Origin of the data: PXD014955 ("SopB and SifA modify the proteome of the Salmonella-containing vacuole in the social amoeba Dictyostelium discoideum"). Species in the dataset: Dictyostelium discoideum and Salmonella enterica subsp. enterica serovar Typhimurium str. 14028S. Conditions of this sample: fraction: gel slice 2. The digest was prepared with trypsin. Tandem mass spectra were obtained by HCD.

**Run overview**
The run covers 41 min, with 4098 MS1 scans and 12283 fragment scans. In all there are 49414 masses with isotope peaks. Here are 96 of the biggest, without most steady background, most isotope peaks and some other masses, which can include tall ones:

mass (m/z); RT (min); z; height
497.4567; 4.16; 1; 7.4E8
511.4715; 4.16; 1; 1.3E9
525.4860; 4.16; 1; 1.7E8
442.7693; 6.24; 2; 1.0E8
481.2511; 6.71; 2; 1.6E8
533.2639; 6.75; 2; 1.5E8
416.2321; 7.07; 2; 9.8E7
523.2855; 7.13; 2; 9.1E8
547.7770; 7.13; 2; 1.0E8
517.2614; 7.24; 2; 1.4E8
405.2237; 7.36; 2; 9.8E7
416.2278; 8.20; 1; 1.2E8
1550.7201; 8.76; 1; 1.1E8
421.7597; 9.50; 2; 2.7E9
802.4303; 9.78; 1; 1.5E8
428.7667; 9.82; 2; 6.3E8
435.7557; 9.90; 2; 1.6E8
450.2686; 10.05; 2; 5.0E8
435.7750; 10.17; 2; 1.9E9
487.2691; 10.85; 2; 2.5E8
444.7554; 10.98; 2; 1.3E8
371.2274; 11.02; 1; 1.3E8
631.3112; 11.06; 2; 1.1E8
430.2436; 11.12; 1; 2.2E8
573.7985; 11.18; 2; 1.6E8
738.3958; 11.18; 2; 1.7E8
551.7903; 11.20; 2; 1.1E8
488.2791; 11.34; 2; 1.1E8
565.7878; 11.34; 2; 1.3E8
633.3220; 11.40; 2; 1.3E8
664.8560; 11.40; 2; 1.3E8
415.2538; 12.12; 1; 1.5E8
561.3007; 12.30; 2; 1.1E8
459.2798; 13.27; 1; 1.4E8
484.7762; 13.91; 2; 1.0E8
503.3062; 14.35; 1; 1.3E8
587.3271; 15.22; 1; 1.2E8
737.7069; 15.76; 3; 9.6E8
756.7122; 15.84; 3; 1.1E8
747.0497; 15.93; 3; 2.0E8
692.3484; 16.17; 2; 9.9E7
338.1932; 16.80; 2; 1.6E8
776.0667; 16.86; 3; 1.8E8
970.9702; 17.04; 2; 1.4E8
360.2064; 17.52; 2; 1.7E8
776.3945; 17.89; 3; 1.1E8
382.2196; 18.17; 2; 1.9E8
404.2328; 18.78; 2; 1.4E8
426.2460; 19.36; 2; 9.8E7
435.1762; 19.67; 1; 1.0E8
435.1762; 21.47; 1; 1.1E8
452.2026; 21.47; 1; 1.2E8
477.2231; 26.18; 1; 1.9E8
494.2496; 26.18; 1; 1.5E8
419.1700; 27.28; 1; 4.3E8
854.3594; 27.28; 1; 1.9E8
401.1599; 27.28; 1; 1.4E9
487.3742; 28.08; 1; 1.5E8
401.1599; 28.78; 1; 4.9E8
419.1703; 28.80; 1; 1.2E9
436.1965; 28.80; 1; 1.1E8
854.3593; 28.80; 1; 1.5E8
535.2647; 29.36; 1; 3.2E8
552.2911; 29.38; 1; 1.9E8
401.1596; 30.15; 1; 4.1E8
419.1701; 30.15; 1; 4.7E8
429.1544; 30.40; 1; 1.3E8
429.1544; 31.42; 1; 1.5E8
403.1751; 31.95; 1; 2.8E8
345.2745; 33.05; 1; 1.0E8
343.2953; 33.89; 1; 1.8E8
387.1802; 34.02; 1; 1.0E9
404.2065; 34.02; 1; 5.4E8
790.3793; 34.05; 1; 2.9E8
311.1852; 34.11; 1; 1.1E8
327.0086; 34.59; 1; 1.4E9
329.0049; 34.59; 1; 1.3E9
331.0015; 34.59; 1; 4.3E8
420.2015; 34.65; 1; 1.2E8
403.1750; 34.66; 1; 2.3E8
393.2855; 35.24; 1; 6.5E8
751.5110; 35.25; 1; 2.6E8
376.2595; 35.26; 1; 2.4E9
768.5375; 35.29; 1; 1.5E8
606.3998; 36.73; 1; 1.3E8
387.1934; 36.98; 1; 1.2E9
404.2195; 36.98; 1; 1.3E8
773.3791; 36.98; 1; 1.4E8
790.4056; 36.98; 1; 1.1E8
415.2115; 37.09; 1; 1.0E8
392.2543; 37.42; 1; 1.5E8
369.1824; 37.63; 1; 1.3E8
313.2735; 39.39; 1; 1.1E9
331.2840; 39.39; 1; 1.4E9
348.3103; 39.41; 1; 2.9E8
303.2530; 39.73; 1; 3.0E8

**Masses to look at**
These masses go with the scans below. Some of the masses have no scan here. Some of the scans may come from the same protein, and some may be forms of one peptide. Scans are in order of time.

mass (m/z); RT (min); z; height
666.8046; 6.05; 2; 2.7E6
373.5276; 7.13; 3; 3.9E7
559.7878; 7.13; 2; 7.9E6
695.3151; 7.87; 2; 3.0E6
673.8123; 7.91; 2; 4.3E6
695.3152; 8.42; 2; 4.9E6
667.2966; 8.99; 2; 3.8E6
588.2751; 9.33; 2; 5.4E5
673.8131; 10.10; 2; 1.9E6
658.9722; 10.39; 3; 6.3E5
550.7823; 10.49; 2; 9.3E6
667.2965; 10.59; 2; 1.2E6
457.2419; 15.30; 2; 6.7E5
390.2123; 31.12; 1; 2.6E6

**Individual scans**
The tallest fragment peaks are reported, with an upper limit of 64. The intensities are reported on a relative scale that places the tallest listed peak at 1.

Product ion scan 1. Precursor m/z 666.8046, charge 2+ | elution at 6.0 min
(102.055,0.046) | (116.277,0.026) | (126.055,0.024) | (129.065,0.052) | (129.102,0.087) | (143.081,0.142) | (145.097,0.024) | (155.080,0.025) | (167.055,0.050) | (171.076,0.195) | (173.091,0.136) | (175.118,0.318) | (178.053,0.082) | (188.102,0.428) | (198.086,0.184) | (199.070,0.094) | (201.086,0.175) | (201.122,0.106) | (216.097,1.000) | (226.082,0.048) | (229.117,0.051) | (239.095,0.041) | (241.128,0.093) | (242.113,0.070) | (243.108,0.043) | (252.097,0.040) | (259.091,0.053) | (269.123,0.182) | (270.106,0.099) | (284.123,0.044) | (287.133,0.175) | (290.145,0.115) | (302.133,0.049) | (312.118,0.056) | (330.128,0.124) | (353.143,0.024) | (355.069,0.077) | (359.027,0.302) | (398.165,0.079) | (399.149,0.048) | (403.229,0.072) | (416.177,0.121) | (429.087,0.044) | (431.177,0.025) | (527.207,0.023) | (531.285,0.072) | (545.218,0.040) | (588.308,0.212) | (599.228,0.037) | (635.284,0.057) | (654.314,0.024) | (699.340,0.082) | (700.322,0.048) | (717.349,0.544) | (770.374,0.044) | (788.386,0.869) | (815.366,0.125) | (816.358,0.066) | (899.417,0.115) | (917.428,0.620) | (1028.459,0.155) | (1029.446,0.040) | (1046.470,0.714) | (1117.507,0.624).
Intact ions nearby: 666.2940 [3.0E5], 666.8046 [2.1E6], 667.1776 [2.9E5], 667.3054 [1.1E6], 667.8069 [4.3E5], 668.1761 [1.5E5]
Candidate peptides:
* NTAEEAEGQLDR, confident
Source protein: Myosin-2 heavy chain (mhcA, P08799)
What each peak is: 102.055 [immonium E] | 145.097 [internal TA-CO] | 155.080 [internal TA-H2O] | 173.091 [internal TA] | 175.118 [y1] | 188.102 [a2] | 198.086 [b2-H2O] | 199.070 [b2-NH3] | 201.086 [internal AE] | 201.122 [internal LD-CO] | 216.097 [b2] | 229.117 [internal LD] | 259.091 [internal EE] | 269.123 [b3-H2O] | 270.106 [b3-NH3] | 284.123 [internal TAE-H2O] | 287.133 [b3] | 290.145 [y2] | 302.133 [internal TAE] | 312.118 [internal AEE-H2O] | 330.128 [internal AEE] | 398.165 [b4-H2O] | 399.149 [b4-NH3] | 403.229 [y3] | 416.177 [b4] | 431.177 [internal TAEE] | 527.207 [b5-H2O] | 531.285 [y4] | 545.218 [b5] | 588.308 [y5] | 599.228 [b6-NH3] | 699.340 [y6-H2O] | 700.322 [y6-NH3] | 717.349 [y6] | 770.374 [y7-H2O] | 788.386 [y7] | 899.417 [y8-H2O] | 917.428 [y8] | 1028.459 [y9-H2O] | 1029.446 [y9-NH3] | 1046.470 [y9] | 1117.507 [y10]

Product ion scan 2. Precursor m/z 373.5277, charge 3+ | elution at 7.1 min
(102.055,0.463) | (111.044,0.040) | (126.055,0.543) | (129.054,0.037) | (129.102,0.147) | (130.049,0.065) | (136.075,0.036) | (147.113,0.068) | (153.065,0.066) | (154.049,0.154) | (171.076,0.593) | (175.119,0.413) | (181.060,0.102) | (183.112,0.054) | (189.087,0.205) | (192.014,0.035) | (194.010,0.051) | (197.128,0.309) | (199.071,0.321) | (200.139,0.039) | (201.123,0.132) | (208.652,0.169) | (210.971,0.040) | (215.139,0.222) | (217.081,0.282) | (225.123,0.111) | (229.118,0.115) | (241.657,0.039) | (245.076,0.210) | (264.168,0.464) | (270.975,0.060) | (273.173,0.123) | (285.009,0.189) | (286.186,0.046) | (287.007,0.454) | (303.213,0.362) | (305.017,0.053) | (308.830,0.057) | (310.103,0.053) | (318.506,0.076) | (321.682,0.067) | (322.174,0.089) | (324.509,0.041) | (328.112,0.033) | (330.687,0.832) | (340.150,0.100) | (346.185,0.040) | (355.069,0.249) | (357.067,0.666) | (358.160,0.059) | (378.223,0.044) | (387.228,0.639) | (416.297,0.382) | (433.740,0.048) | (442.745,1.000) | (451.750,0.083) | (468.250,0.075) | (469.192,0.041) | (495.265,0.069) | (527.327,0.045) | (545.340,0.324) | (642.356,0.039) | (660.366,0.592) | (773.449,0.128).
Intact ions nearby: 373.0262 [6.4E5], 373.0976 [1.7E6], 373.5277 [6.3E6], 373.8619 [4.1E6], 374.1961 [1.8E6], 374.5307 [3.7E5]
Candidate peptides:
* ESELDEIKR, confident
Source protein: Myosin-2 heavy chain (mhcA, P08799)
What each peak is: 102.055 [a1] | 175.119 [y1] | 189.087 [a2] | 199.071 [b2-H2O] | 200.139 [y3-NH3++] | 201.123 [internal LD-CO] | 208.652 [y3++] | 217.081 [b2] | 229.118 [internal LD] | 245.076 [internal DE] | 264.168 [y4-H2O++] | 273.173 [y4++] | 286.186 [y2-NH3] | 303.213 [y2] | 321.682 [y5-H2O++] | 322.174 [y5-NH3++] | 328.112 [b3-H2O] | 330.687 [y5++] | 340.150 [internal ELD-H2O] | 358.160 [internal ELD] | 378.223 [y6-H2O++] | 387.228 [y6++] | 416.297 [y3] | 442.745 [y7-H2O++] | 451.750 [y7++] | 495.265 [y8++] | 527.327 [y4-H2O] | 545.340 [y4] | 642.356 [y5-H2O] | 660.366 [y5] | 773.449 [y6]

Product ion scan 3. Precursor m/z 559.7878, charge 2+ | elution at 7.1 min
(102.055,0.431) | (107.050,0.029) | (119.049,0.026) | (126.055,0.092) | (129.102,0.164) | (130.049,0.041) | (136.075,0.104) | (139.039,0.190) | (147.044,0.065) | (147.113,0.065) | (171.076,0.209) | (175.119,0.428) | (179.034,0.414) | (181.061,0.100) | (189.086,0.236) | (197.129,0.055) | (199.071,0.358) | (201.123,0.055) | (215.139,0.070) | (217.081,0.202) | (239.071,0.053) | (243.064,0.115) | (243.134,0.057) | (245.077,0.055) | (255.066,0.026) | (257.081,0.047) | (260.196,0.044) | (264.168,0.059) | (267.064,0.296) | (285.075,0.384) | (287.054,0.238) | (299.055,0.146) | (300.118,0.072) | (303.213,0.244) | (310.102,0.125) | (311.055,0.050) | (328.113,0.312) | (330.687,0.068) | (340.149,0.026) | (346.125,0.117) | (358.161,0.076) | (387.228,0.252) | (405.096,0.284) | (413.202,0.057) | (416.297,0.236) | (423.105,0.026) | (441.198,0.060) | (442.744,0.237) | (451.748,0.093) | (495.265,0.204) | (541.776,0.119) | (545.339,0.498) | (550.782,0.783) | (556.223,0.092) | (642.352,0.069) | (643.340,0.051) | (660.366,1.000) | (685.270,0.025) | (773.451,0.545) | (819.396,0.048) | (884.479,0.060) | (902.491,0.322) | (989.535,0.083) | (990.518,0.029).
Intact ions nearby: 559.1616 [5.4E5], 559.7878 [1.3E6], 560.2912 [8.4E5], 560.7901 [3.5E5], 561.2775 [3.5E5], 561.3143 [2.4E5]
Same neutral mass as scan 2, at another charge and at about the same time. Recurring here: scan 2's y3, y4, y5, y5++, y6, y6++, y7++ and y8++.
Candidate peptides:
* ESELDEIKR, confident
Source protein: Myosin-2 heavy chain (mhcA, P08799)
What each peak is: 102.055 [a1] | 175.119 [y1] | 189.086 [a2] | 199.071 [b2-H2O] | 215.139 [internal EL-CO] | 217.081 [b2] | 243.134 [internal EL] | 245.077 [internal DE] | 264.168 [y4-H2O++] | 303.213 [y2] | 328.113 [b3-H2O] | 330.687 [y5++] | 340.149 [internal ELD-H2O] | 346.125 [b3] | 358.161 [internal ELD] | 387.228 [y6++] | 416.297 [y3] | 441.198 [b4-H2O] | 442.744 [y7-H2O++] | 451.748 [y7++] | 495.265 [y8++] | 545.339 [y4] | 550.782 [p-H2O++] | 556.223 [b5-H2O] | 642.352 [y5-H2O] | 643.340 [y5-NH3] | 660.366 [y5] | 685.270 [b6-H2O] | 773.451 [y6] | 884.479 [y7-H2O] | 902.491 [y7]

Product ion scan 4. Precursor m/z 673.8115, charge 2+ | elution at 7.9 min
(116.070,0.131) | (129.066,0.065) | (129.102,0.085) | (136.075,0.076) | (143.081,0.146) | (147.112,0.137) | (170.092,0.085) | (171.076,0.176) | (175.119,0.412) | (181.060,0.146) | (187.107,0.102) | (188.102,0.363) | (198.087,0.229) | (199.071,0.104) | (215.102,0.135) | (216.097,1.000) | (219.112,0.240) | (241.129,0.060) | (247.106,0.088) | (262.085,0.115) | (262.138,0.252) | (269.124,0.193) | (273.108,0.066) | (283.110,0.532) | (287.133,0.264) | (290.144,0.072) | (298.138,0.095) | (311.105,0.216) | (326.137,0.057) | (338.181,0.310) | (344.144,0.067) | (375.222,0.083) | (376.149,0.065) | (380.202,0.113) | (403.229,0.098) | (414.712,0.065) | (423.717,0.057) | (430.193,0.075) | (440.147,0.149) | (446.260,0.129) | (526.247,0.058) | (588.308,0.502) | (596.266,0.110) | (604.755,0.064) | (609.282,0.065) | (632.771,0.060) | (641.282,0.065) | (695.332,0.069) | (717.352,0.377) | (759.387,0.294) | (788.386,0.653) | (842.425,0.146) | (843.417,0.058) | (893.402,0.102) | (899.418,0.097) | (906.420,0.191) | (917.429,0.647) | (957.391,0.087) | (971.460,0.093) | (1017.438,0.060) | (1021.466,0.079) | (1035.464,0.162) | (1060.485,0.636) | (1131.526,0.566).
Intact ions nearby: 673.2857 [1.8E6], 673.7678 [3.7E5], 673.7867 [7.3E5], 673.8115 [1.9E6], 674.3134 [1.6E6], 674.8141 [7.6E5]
Compared with scan 1, the neutral mass is about 14.01 Da heavier. Shared peaks include that scan's b3, y1, y2, y3, y5, y6, y7 and y8. Moved by the same mass: scan 1's b4 to 430.193, y9 to 1060.485, y10 to 1131.526.
Candidate peptides:
* NTAE[Methyl]EAEGQLDR, probable
Source protein: Myosin-2 heavy chain (mhcA, P08799)
What each peak is: 175.119 [y1] | 187.107 [internal AE[Methyl]-CO] | 188.102 [a2] | 198.087 [b2-H2O] | 199.071 [b2-NH3] | 215.102 [internal AE[Methyl]] | 216.097 [b2] | 269.124 [b3-H2O] | 273.108 [internal E[Methyl]E] | 287.133 [b3] | 290.144 [y2] | 344.144 [internal AE[Methyl]E] | 403.229 [y3] | 430.193 [b4] | 588.308 [y5] | 717.352 [y6] | 788.386 [y7] | 899.418 [y8-H2O] | 917.429 [y8] | 1060.485 [y9] | 1131.526 [y10]

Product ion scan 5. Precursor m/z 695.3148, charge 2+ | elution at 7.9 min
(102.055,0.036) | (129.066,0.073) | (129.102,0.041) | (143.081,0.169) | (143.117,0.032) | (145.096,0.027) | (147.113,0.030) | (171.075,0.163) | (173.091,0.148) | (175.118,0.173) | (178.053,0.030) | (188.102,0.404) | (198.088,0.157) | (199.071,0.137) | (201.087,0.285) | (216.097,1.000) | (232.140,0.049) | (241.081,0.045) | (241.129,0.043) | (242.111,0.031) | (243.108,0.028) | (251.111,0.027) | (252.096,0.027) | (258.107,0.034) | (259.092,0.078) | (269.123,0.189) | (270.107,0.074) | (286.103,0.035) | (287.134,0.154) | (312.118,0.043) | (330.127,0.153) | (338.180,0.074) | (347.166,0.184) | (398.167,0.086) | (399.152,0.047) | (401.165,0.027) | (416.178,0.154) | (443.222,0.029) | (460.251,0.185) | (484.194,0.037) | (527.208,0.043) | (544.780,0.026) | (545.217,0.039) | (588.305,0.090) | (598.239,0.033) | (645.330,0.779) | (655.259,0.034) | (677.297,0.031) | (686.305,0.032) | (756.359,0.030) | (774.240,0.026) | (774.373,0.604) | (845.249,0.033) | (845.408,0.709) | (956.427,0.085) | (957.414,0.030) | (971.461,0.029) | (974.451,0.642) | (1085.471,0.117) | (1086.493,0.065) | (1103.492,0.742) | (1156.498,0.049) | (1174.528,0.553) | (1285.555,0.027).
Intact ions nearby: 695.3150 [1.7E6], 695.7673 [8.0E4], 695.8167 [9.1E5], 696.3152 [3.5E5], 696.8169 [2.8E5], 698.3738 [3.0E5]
Against scan 1, the neutral mass is about 57.02 Da heavier. The peaks in common include that scan's b2, b3, b4, b5 and y1. Moved by the same mass: that scan's y2 to 347.166, y3 to 460.251, y4 to 588.305, y5 to 645.330, y6 to 774.373.
Candidate peptides:
* NTAEEAEGQLD[Carbamidomethyl]R, likely
Source protein: Myosin-2 heavy chain (mhcA, P08799), if the peptide is right
What each peak is: 102.055 [immonium E] | 145.096 [internal TA-CO] | 173.091 [internal TA] | 175.118 [y1] | 188.102 [a2] | 198.088 [b2-H2O] | 199.071 [b2-NH3] | 201.087 [internal AE] | 216.097 [b2] | 241.081 [internal EE-H2O] | 258.107 [internal AEG] | 259.092 [internal EE] | 269.123 [b3-H2O] | 270.107 [b3-NH3] | 287.134 [b3] | 312.118 [internal AEE-H2O] | 330.127 [internal AEE] | 347.166 [y2] | 398.167 [b4-H2O] | 399.152 [b4-NH3] | 401.165 [internal AEEA] | 416.178 [b4] | 443.222 [y3-NH3] | 460.251 [y3] | 527.208 [b5-H2O] | 545.217 [b5] | 588.305 [y4] | 598.239 [b6-H2O] | 645.330 [y5] | 686.305 [p-H2O++] | 756.359 [y6-H2O] | 774.373 [y6] | 845.408 [y7] | 974.451 [y8] | 1103.492 [y9] | 1174.528 [y10]

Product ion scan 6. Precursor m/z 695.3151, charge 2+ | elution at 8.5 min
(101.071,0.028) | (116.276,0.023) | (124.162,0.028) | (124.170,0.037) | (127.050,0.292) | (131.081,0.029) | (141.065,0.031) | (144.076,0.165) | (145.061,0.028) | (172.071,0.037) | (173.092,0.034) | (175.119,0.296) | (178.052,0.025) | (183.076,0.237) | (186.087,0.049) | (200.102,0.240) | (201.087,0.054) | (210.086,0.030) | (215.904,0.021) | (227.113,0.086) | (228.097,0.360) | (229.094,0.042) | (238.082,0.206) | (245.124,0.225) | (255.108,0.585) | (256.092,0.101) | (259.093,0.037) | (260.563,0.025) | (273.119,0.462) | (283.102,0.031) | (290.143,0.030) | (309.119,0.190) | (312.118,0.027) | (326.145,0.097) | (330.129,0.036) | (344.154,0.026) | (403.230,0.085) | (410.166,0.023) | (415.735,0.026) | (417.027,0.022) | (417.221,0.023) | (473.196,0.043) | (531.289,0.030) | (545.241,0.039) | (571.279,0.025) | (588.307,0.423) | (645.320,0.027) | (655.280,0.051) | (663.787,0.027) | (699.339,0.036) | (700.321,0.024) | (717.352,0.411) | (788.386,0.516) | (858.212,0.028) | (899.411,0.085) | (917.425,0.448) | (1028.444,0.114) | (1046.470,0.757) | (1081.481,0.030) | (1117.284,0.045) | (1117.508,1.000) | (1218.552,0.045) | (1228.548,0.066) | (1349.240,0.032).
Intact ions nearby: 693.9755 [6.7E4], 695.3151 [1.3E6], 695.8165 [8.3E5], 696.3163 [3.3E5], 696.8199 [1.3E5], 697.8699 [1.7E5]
Compared with scan 1, this peptide measures about 57.02 Da heavier. Recurring here: scan 1's y3, y4, y5, y6, y7, y8, y9 and y10. Shifted by that mass: that scan's b2 to 273.119, b3 to 344.154, b4 to 473.196.
Candidate peptides:
* [Carbamidomethyl]-NTAEEAEGQLDR, probable
Source protein: Myosin-2 heavy chain (mhcA, P08799)
What each peak is: 101.071 [immonium Q] | 144.076 [a1] | 172.071 [b1] | 173.092 [internal TA] | 175.119 [y1] | 183.076 [internal AE-H2O] | 186.087 [internal GQ] | 201.087 [internal AE] | 245.124 [a2] | 255.108 [b2-H2O] | 256.092 [b2-NH3] | 259.093 [internal EE] | 273.119 [b2] | 290.143 [y2] | 312.118 [internal AEE-H2O] | 326.145 [b3-H2O] | 330.129 [internal AEE] | 344.154 [b3] | 403.230 [y3] | 473.196 [b4] | 531.289 [y4] | 571.279 [y5-NH3] | 588.307 [y5] | 699.339 [y6-H2O] | 700.321 [y6-NH3] | 717.352 [y6] | 788.386 [y7] | 899.411 [y8-H2O] | 917.425 [y8] | 1028.444 [y9-H2O] | 1046.470 [y9] | 1117.508 [y10] | 1218.552 [y11]

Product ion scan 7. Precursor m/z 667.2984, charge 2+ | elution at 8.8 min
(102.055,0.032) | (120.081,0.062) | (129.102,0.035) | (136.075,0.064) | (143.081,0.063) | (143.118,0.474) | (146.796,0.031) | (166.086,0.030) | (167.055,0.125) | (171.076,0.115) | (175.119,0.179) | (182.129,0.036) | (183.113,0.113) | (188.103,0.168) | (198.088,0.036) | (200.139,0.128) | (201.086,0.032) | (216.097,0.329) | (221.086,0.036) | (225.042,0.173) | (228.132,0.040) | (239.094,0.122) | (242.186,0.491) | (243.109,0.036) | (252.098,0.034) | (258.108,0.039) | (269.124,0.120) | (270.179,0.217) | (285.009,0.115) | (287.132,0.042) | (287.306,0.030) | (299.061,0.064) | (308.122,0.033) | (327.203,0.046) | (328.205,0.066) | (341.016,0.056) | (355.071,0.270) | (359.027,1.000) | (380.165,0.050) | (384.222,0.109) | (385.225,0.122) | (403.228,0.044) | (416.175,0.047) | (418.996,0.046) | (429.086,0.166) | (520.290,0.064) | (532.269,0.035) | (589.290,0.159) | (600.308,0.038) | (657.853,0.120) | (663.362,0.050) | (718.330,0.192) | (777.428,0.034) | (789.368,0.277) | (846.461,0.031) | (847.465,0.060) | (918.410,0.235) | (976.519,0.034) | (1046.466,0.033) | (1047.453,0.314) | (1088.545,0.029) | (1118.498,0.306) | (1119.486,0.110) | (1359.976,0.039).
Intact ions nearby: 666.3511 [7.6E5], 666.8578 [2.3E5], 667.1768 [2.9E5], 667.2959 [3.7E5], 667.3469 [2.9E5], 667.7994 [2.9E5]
Relative to scan 1, the neutral mass is about 0.99 Da heavier. Shared peaks include that scan's b2, b3, b4, y1 and y3. Moved by the same mass: that scan's y4 to 532.269, y5 to 589.290, y6 to 718.330, y7 to 789.368, y8 to 918.410.
Candidate peptides:
* NTAEEAEGQ[Deamidated]LDR, confident
Source protein: Myosin-2 heavy chain (mhcA, P08799)
What each peak is: 102.055 [immonium E] | 175.119 [y1] | 188.103 [a2] | 198.088 [b2-H2O] | 216.097 [b2] | 258.108 [internal AEG] | 269.124 [b3-H2O] | 287.132 [b3] | 403.228 [y3] | 416.175 [b4] | 532.269 [y4] | 589.290 [y5] | 718.330 [y6] | 789.368 [y7] | 918.410 [y8] | 1047.453 [y9] | 1118.498 [y10]

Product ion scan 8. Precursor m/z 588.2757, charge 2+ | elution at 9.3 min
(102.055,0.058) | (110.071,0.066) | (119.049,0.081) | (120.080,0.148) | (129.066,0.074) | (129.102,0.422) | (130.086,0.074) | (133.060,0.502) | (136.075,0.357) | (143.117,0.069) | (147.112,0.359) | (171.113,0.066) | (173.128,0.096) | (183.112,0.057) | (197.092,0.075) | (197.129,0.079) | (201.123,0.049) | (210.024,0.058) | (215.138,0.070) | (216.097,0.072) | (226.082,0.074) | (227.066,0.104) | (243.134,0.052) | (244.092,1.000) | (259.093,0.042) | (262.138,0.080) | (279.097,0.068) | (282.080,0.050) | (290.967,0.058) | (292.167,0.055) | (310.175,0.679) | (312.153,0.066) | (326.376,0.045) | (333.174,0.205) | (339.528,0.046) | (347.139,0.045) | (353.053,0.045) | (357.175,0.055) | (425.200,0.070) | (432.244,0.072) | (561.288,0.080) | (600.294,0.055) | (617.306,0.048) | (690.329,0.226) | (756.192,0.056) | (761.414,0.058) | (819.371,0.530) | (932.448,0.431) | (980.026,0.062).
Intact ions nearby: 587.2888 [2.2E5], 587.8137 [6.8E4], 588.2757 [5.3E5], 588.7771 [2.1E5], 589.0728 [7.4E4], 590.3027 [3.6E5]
Candidate peptides:
* DQIEEEVAS[Formyl]K, probable
Source protein: Myosin-2 heavy chain (mhcA, P08799)
What each peak is: 102.055 [immonium E] | 129.102 [y1-H2O] | 130.086 [y1-NH3] | 143.117 [internal VA-CO] | 147.112 [y1] | 171.113 [internal VA] | 215.138 [internal IE-CO] | 216.097 [a2] | 226.082 [b2-H2O] | 227.066 [b2-NH3] | 243.134 [internal IE] | 244.092 [b2] | 259.093 [internal EE] | 262.138 [y2] | 333.174 [y3] | 357.175 [b3] | 432.244 [y4] | 561.288 [y5] | 690.329 [y6] | 819.371 [y7] | 932.448 [y8]

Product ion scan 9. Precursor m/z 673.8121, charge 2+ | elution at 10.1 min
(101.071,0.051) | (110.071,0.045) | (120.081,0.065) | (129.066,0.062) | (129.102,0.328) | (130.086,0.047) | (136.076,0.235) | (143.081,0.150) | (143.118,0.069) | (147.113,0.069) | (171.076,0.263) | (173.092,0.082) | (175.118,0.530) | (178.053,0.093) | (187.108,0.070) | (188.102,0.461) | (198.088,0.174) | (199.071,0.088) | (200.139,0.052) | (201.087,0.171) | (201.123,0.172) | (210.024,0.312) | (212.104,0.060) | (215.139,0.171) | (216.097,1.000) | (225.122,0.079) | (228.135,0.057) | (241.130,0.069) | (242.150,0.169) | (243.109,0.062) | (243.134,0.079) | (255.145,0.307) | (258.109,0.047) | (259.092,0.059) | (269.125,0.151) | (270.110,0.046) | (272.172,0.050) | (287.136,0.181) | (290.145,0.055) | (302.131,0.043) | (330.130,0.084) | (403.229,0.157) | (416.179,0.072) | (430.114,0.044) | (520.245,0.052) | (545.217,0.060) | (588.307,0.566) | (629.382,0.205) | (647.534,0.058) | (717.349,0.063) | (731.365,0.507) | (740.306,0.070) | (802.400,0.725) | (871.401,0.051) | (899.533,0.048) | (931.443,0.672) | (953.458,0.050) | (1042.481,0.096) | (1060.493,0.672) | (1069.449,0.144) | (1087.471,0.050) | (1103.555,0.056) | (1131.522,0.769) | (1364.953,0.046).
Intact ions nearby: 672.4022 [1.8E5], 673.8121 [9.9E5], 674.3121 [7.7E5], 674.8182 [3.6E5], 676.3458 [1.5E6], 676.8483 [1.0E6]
Same precursor as scan 4, but 2 min later. A modification may sit on another residue here, which would move the fragments between the two sites. Shared peaks include scan 4's b2, b3, y1, y2, y3, y5, y9 and y10.
Candidate peptides:
* NTAEEAE[Methyl]GQLDR, probable
Source protein: Myosin-2 heavy chain (mhcA, P08799)
What each peak is: 101.071 [immonium Q] | 173.092 [internal TA] | 175.118 [y1] | 188.102 [a2] | 198.088 [b2-H2O] | 199.071 [b2-NH3] | 201.087 [internal AE] | 216.097 [b2] | 242.150 [internal QL] | 259.092 [internal EE] | 269.125 [b3-H2O] | 270.110 [b3-NH3] | 287.136 [b3] | 290.145 [y2] | 330.130 [internal AEE] | 403.229 [y3] | 416.179 [b4] | 545.217 [b5] | 588.307 [y5] | 731.365 [y6] | 802.400 [y7] | 931.443 [y8] | 1042.481 [y9-H2O] | 1060.493 [y9] | 1131.522 [y10]

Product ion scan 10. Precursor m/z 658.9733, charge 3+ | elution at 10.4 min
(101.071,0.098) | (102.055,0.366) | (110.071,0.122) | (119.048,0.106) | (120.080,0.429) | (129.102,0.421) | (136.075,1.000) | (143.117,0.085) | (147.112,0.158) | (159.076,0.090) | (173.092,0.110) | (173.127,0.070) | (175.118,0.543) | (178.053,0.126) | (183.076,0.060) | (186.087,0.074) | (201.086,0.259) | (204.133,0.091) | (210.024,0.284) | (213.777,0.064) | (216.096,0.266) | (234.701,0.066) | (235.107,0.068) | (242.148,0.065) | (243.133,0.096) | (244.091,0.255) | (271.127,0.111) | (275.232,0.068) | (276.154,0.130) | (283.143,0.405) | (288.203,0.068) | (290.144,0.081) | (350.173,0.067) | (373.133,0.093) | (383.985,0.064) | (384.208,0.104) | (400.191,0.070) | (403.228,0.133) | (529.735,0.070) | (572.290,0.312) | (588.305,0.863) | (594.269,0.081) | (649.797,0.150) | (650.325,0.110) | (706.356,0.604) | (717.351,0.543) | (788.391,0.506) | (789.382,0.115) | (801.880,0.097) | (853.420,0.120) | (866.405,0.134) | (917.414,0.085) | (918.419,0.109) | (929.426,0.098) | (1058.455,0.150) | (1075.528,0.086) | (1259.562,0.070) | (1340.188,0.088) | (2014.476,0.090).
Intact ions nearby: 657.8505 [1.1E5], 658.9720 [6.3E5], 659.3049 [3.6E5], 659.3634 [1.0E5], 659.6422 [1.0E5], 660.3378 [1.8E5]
Against scan 6, this peptide measures about 585.28 Da heavier. Shared peaks include that scan's y1, y2, y3, y5, y6, y7 and y8. Moved by the same mass: that scan's b3 to 929.426 (b8 here), b4 to 1058.455 (b9 here).
Candidate peptides:
* NEELRN[Deamidated]TAEEAEGQLDR, probable
Source protein: Myosin-2 heavy chain (mhcA, P08799)
What each peak is: 101.071 [immonium Q] | 102.055 [immonium E] | 175.118 [y1] | 216.096 [a2] | 244.091 [b2] | 290.144 [y2] | 350.173 [y6-H2O++] | 373.133 [b3] | 403.228 [y3] | 529.735 [b9++] | 588.305 [y5] | 594.269 [b10++] | 717.351 [y6] | 788.391 [y7] | 801.880 [y14++] | 866.405 [y15++] | 917.414 [y8] | 929.426 [b8] | 1058.455 [b9]

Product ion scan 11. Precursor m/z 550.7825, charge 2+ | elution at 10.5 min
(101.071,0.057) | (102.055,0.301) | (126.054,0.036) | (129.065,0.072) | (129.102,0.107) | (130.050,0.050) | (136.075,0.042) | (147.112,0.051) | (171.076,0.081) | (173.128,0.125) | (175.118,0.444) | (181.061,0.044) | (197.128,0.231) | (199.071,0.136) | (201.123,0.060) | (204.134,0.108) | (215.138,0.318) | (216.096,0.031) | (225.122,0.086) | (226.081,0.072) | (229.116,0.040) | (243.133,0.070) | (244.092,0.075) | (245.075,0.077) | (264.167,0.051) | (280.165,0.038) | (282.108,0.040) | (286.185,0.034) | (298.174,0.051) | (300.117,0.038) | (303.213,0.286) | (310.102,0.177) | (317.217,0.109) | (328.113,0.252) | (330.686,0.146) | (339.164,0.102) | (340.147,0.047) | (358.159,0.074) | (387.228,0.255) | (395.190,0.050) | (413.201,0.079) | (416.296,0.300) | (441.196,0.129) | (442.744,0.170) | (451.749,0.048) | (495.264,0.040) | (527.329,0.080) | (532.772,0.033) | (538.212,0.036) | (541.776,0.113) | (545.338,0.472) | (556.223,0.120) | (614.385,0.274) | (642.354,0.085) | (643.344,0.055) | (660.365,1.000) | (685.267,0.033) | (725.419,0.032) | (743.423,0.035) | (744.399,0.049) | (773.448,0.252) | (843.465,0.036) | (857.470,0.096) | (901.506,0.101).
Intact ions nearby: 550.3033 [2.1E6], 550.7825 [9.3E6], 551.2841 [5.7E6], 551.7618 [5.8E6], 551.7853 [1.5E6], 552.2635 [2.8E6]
Candidate peptides: no reliable match

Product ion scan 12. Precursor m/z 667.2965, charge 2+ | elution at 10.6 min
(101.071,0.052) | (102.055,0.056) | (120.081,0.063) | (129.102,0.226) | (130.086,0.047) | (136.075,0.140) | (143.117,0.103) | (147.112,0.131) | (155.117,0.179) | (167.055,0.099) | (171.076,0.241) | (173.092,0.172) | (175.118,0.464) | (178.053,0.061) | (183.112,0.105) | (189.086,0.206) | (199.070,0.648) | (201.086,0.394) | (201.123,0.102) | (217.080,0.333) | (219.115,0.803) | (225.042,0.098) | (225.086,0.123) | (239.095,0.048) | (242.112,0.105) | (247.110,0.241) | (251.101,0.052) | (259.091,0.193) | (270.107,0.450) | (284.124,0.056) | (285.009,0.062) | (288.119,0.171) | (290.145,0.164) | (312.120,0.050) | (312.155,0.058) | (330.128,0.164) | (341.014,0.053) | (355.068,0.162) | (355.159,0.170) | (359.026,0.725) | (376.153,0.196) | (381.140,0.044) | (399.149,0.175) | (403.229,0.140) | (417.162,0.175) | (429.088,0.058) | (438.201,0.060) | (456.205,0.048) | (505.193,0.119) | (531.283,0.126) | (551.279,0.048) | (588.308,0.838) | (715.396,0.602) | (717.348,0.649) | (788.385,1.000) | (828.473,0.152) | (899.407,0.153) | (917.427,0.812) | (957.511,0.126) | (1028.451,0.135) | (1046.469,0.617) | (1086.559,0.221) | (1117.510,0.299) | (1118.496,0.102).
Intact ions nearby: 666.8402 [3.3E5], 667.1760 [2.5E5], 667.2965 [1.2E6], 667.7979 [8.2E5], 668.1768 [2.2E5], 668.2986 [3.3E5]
Against scan 1, the neutral mass is about 0.98 Da heavier. Recurring here: scan 1's y3, y4, y5, y6, y7, y8, y9 and y10. Shifted by that mass: scan 1's b2 to 217.080, b3 to 288.119, b4 to 417.162.
Candidate peptides:
* N[Deamidated]TAEEAEGQLDR, confident
Source protein: Myosin-2 heavy chain (mhcA, P08799)
What each peak is: 101.071 [immonium Q] | 102.055 [immonium E] | 173.092 [internal TA] | 175.118 [y1] | 189.086 [a2] | 199.070 [b2-H2O] | 201.086 [internal AE] | 217.080 [b2] | 259.091 [internal EE] | 270.107 [b3-H2O] | 288.119 [b3] | 290.145 [y2] | 312.120 [internal AEE-H2O] | 330.128 [internal AEE] | 399.149 [b4-H2O] | 403.229 [y3] | 417.162 [b4] | 531.283 [y4] | 588.308 [y5] | 717.348 [y6] | 788.385 [y7] | 899.407 [y8-H2O] | 917.427 [y8] | 1028.451 [y9-H2O] | 1046.469 [y9] | 1117.510 [y10]

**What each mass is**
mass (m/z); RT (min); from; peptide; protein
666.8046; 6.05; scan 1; NTAEEAEGQLDR; mhcA
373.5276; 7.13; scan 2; ESELDEIKR; mhcA
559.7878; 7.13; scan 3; ESELDEIKR; mhcA
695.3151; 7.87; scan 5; NTAEEAEGQLD[Carbamidomethyl]R (uncertain); mhcA, if the peptide is right
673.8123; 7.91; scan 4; NTAE[Methyl]EAEGQLDR; mhcA
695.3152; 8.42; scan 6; [Carbamidomethyl]-NTAEEAEGQLDR; mhcA
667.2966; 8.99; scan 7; NTAEEAEGQ[Deamidated]LDR; mhcA
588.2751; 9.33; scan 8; DQIEEEVAS[Formyl]K; mhcA
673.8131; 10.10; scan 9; NTAEEAE[Methyl]GQLDR; mhcA
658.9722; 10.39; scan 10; NEELRN[Deamidated]TAEEAEGQLDR; mhcA
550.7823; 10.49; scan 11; unknown; -
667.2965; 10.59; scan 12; N[Deamidated]TAEEAEGQLDR; mhcA
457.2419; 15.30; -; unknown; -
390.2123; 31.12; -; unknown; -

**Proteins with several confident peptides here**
- Scans 1, 2, 3, 4, 6, 7, 8, 9, 10 and 12: 4 peptides of Myosin-2 heavy chain (mhcA, P08799). These scans cover residues 1325-1334, 1345-1353 and 1376-1392 of its 2116 residues. Scan 5 may belong here too.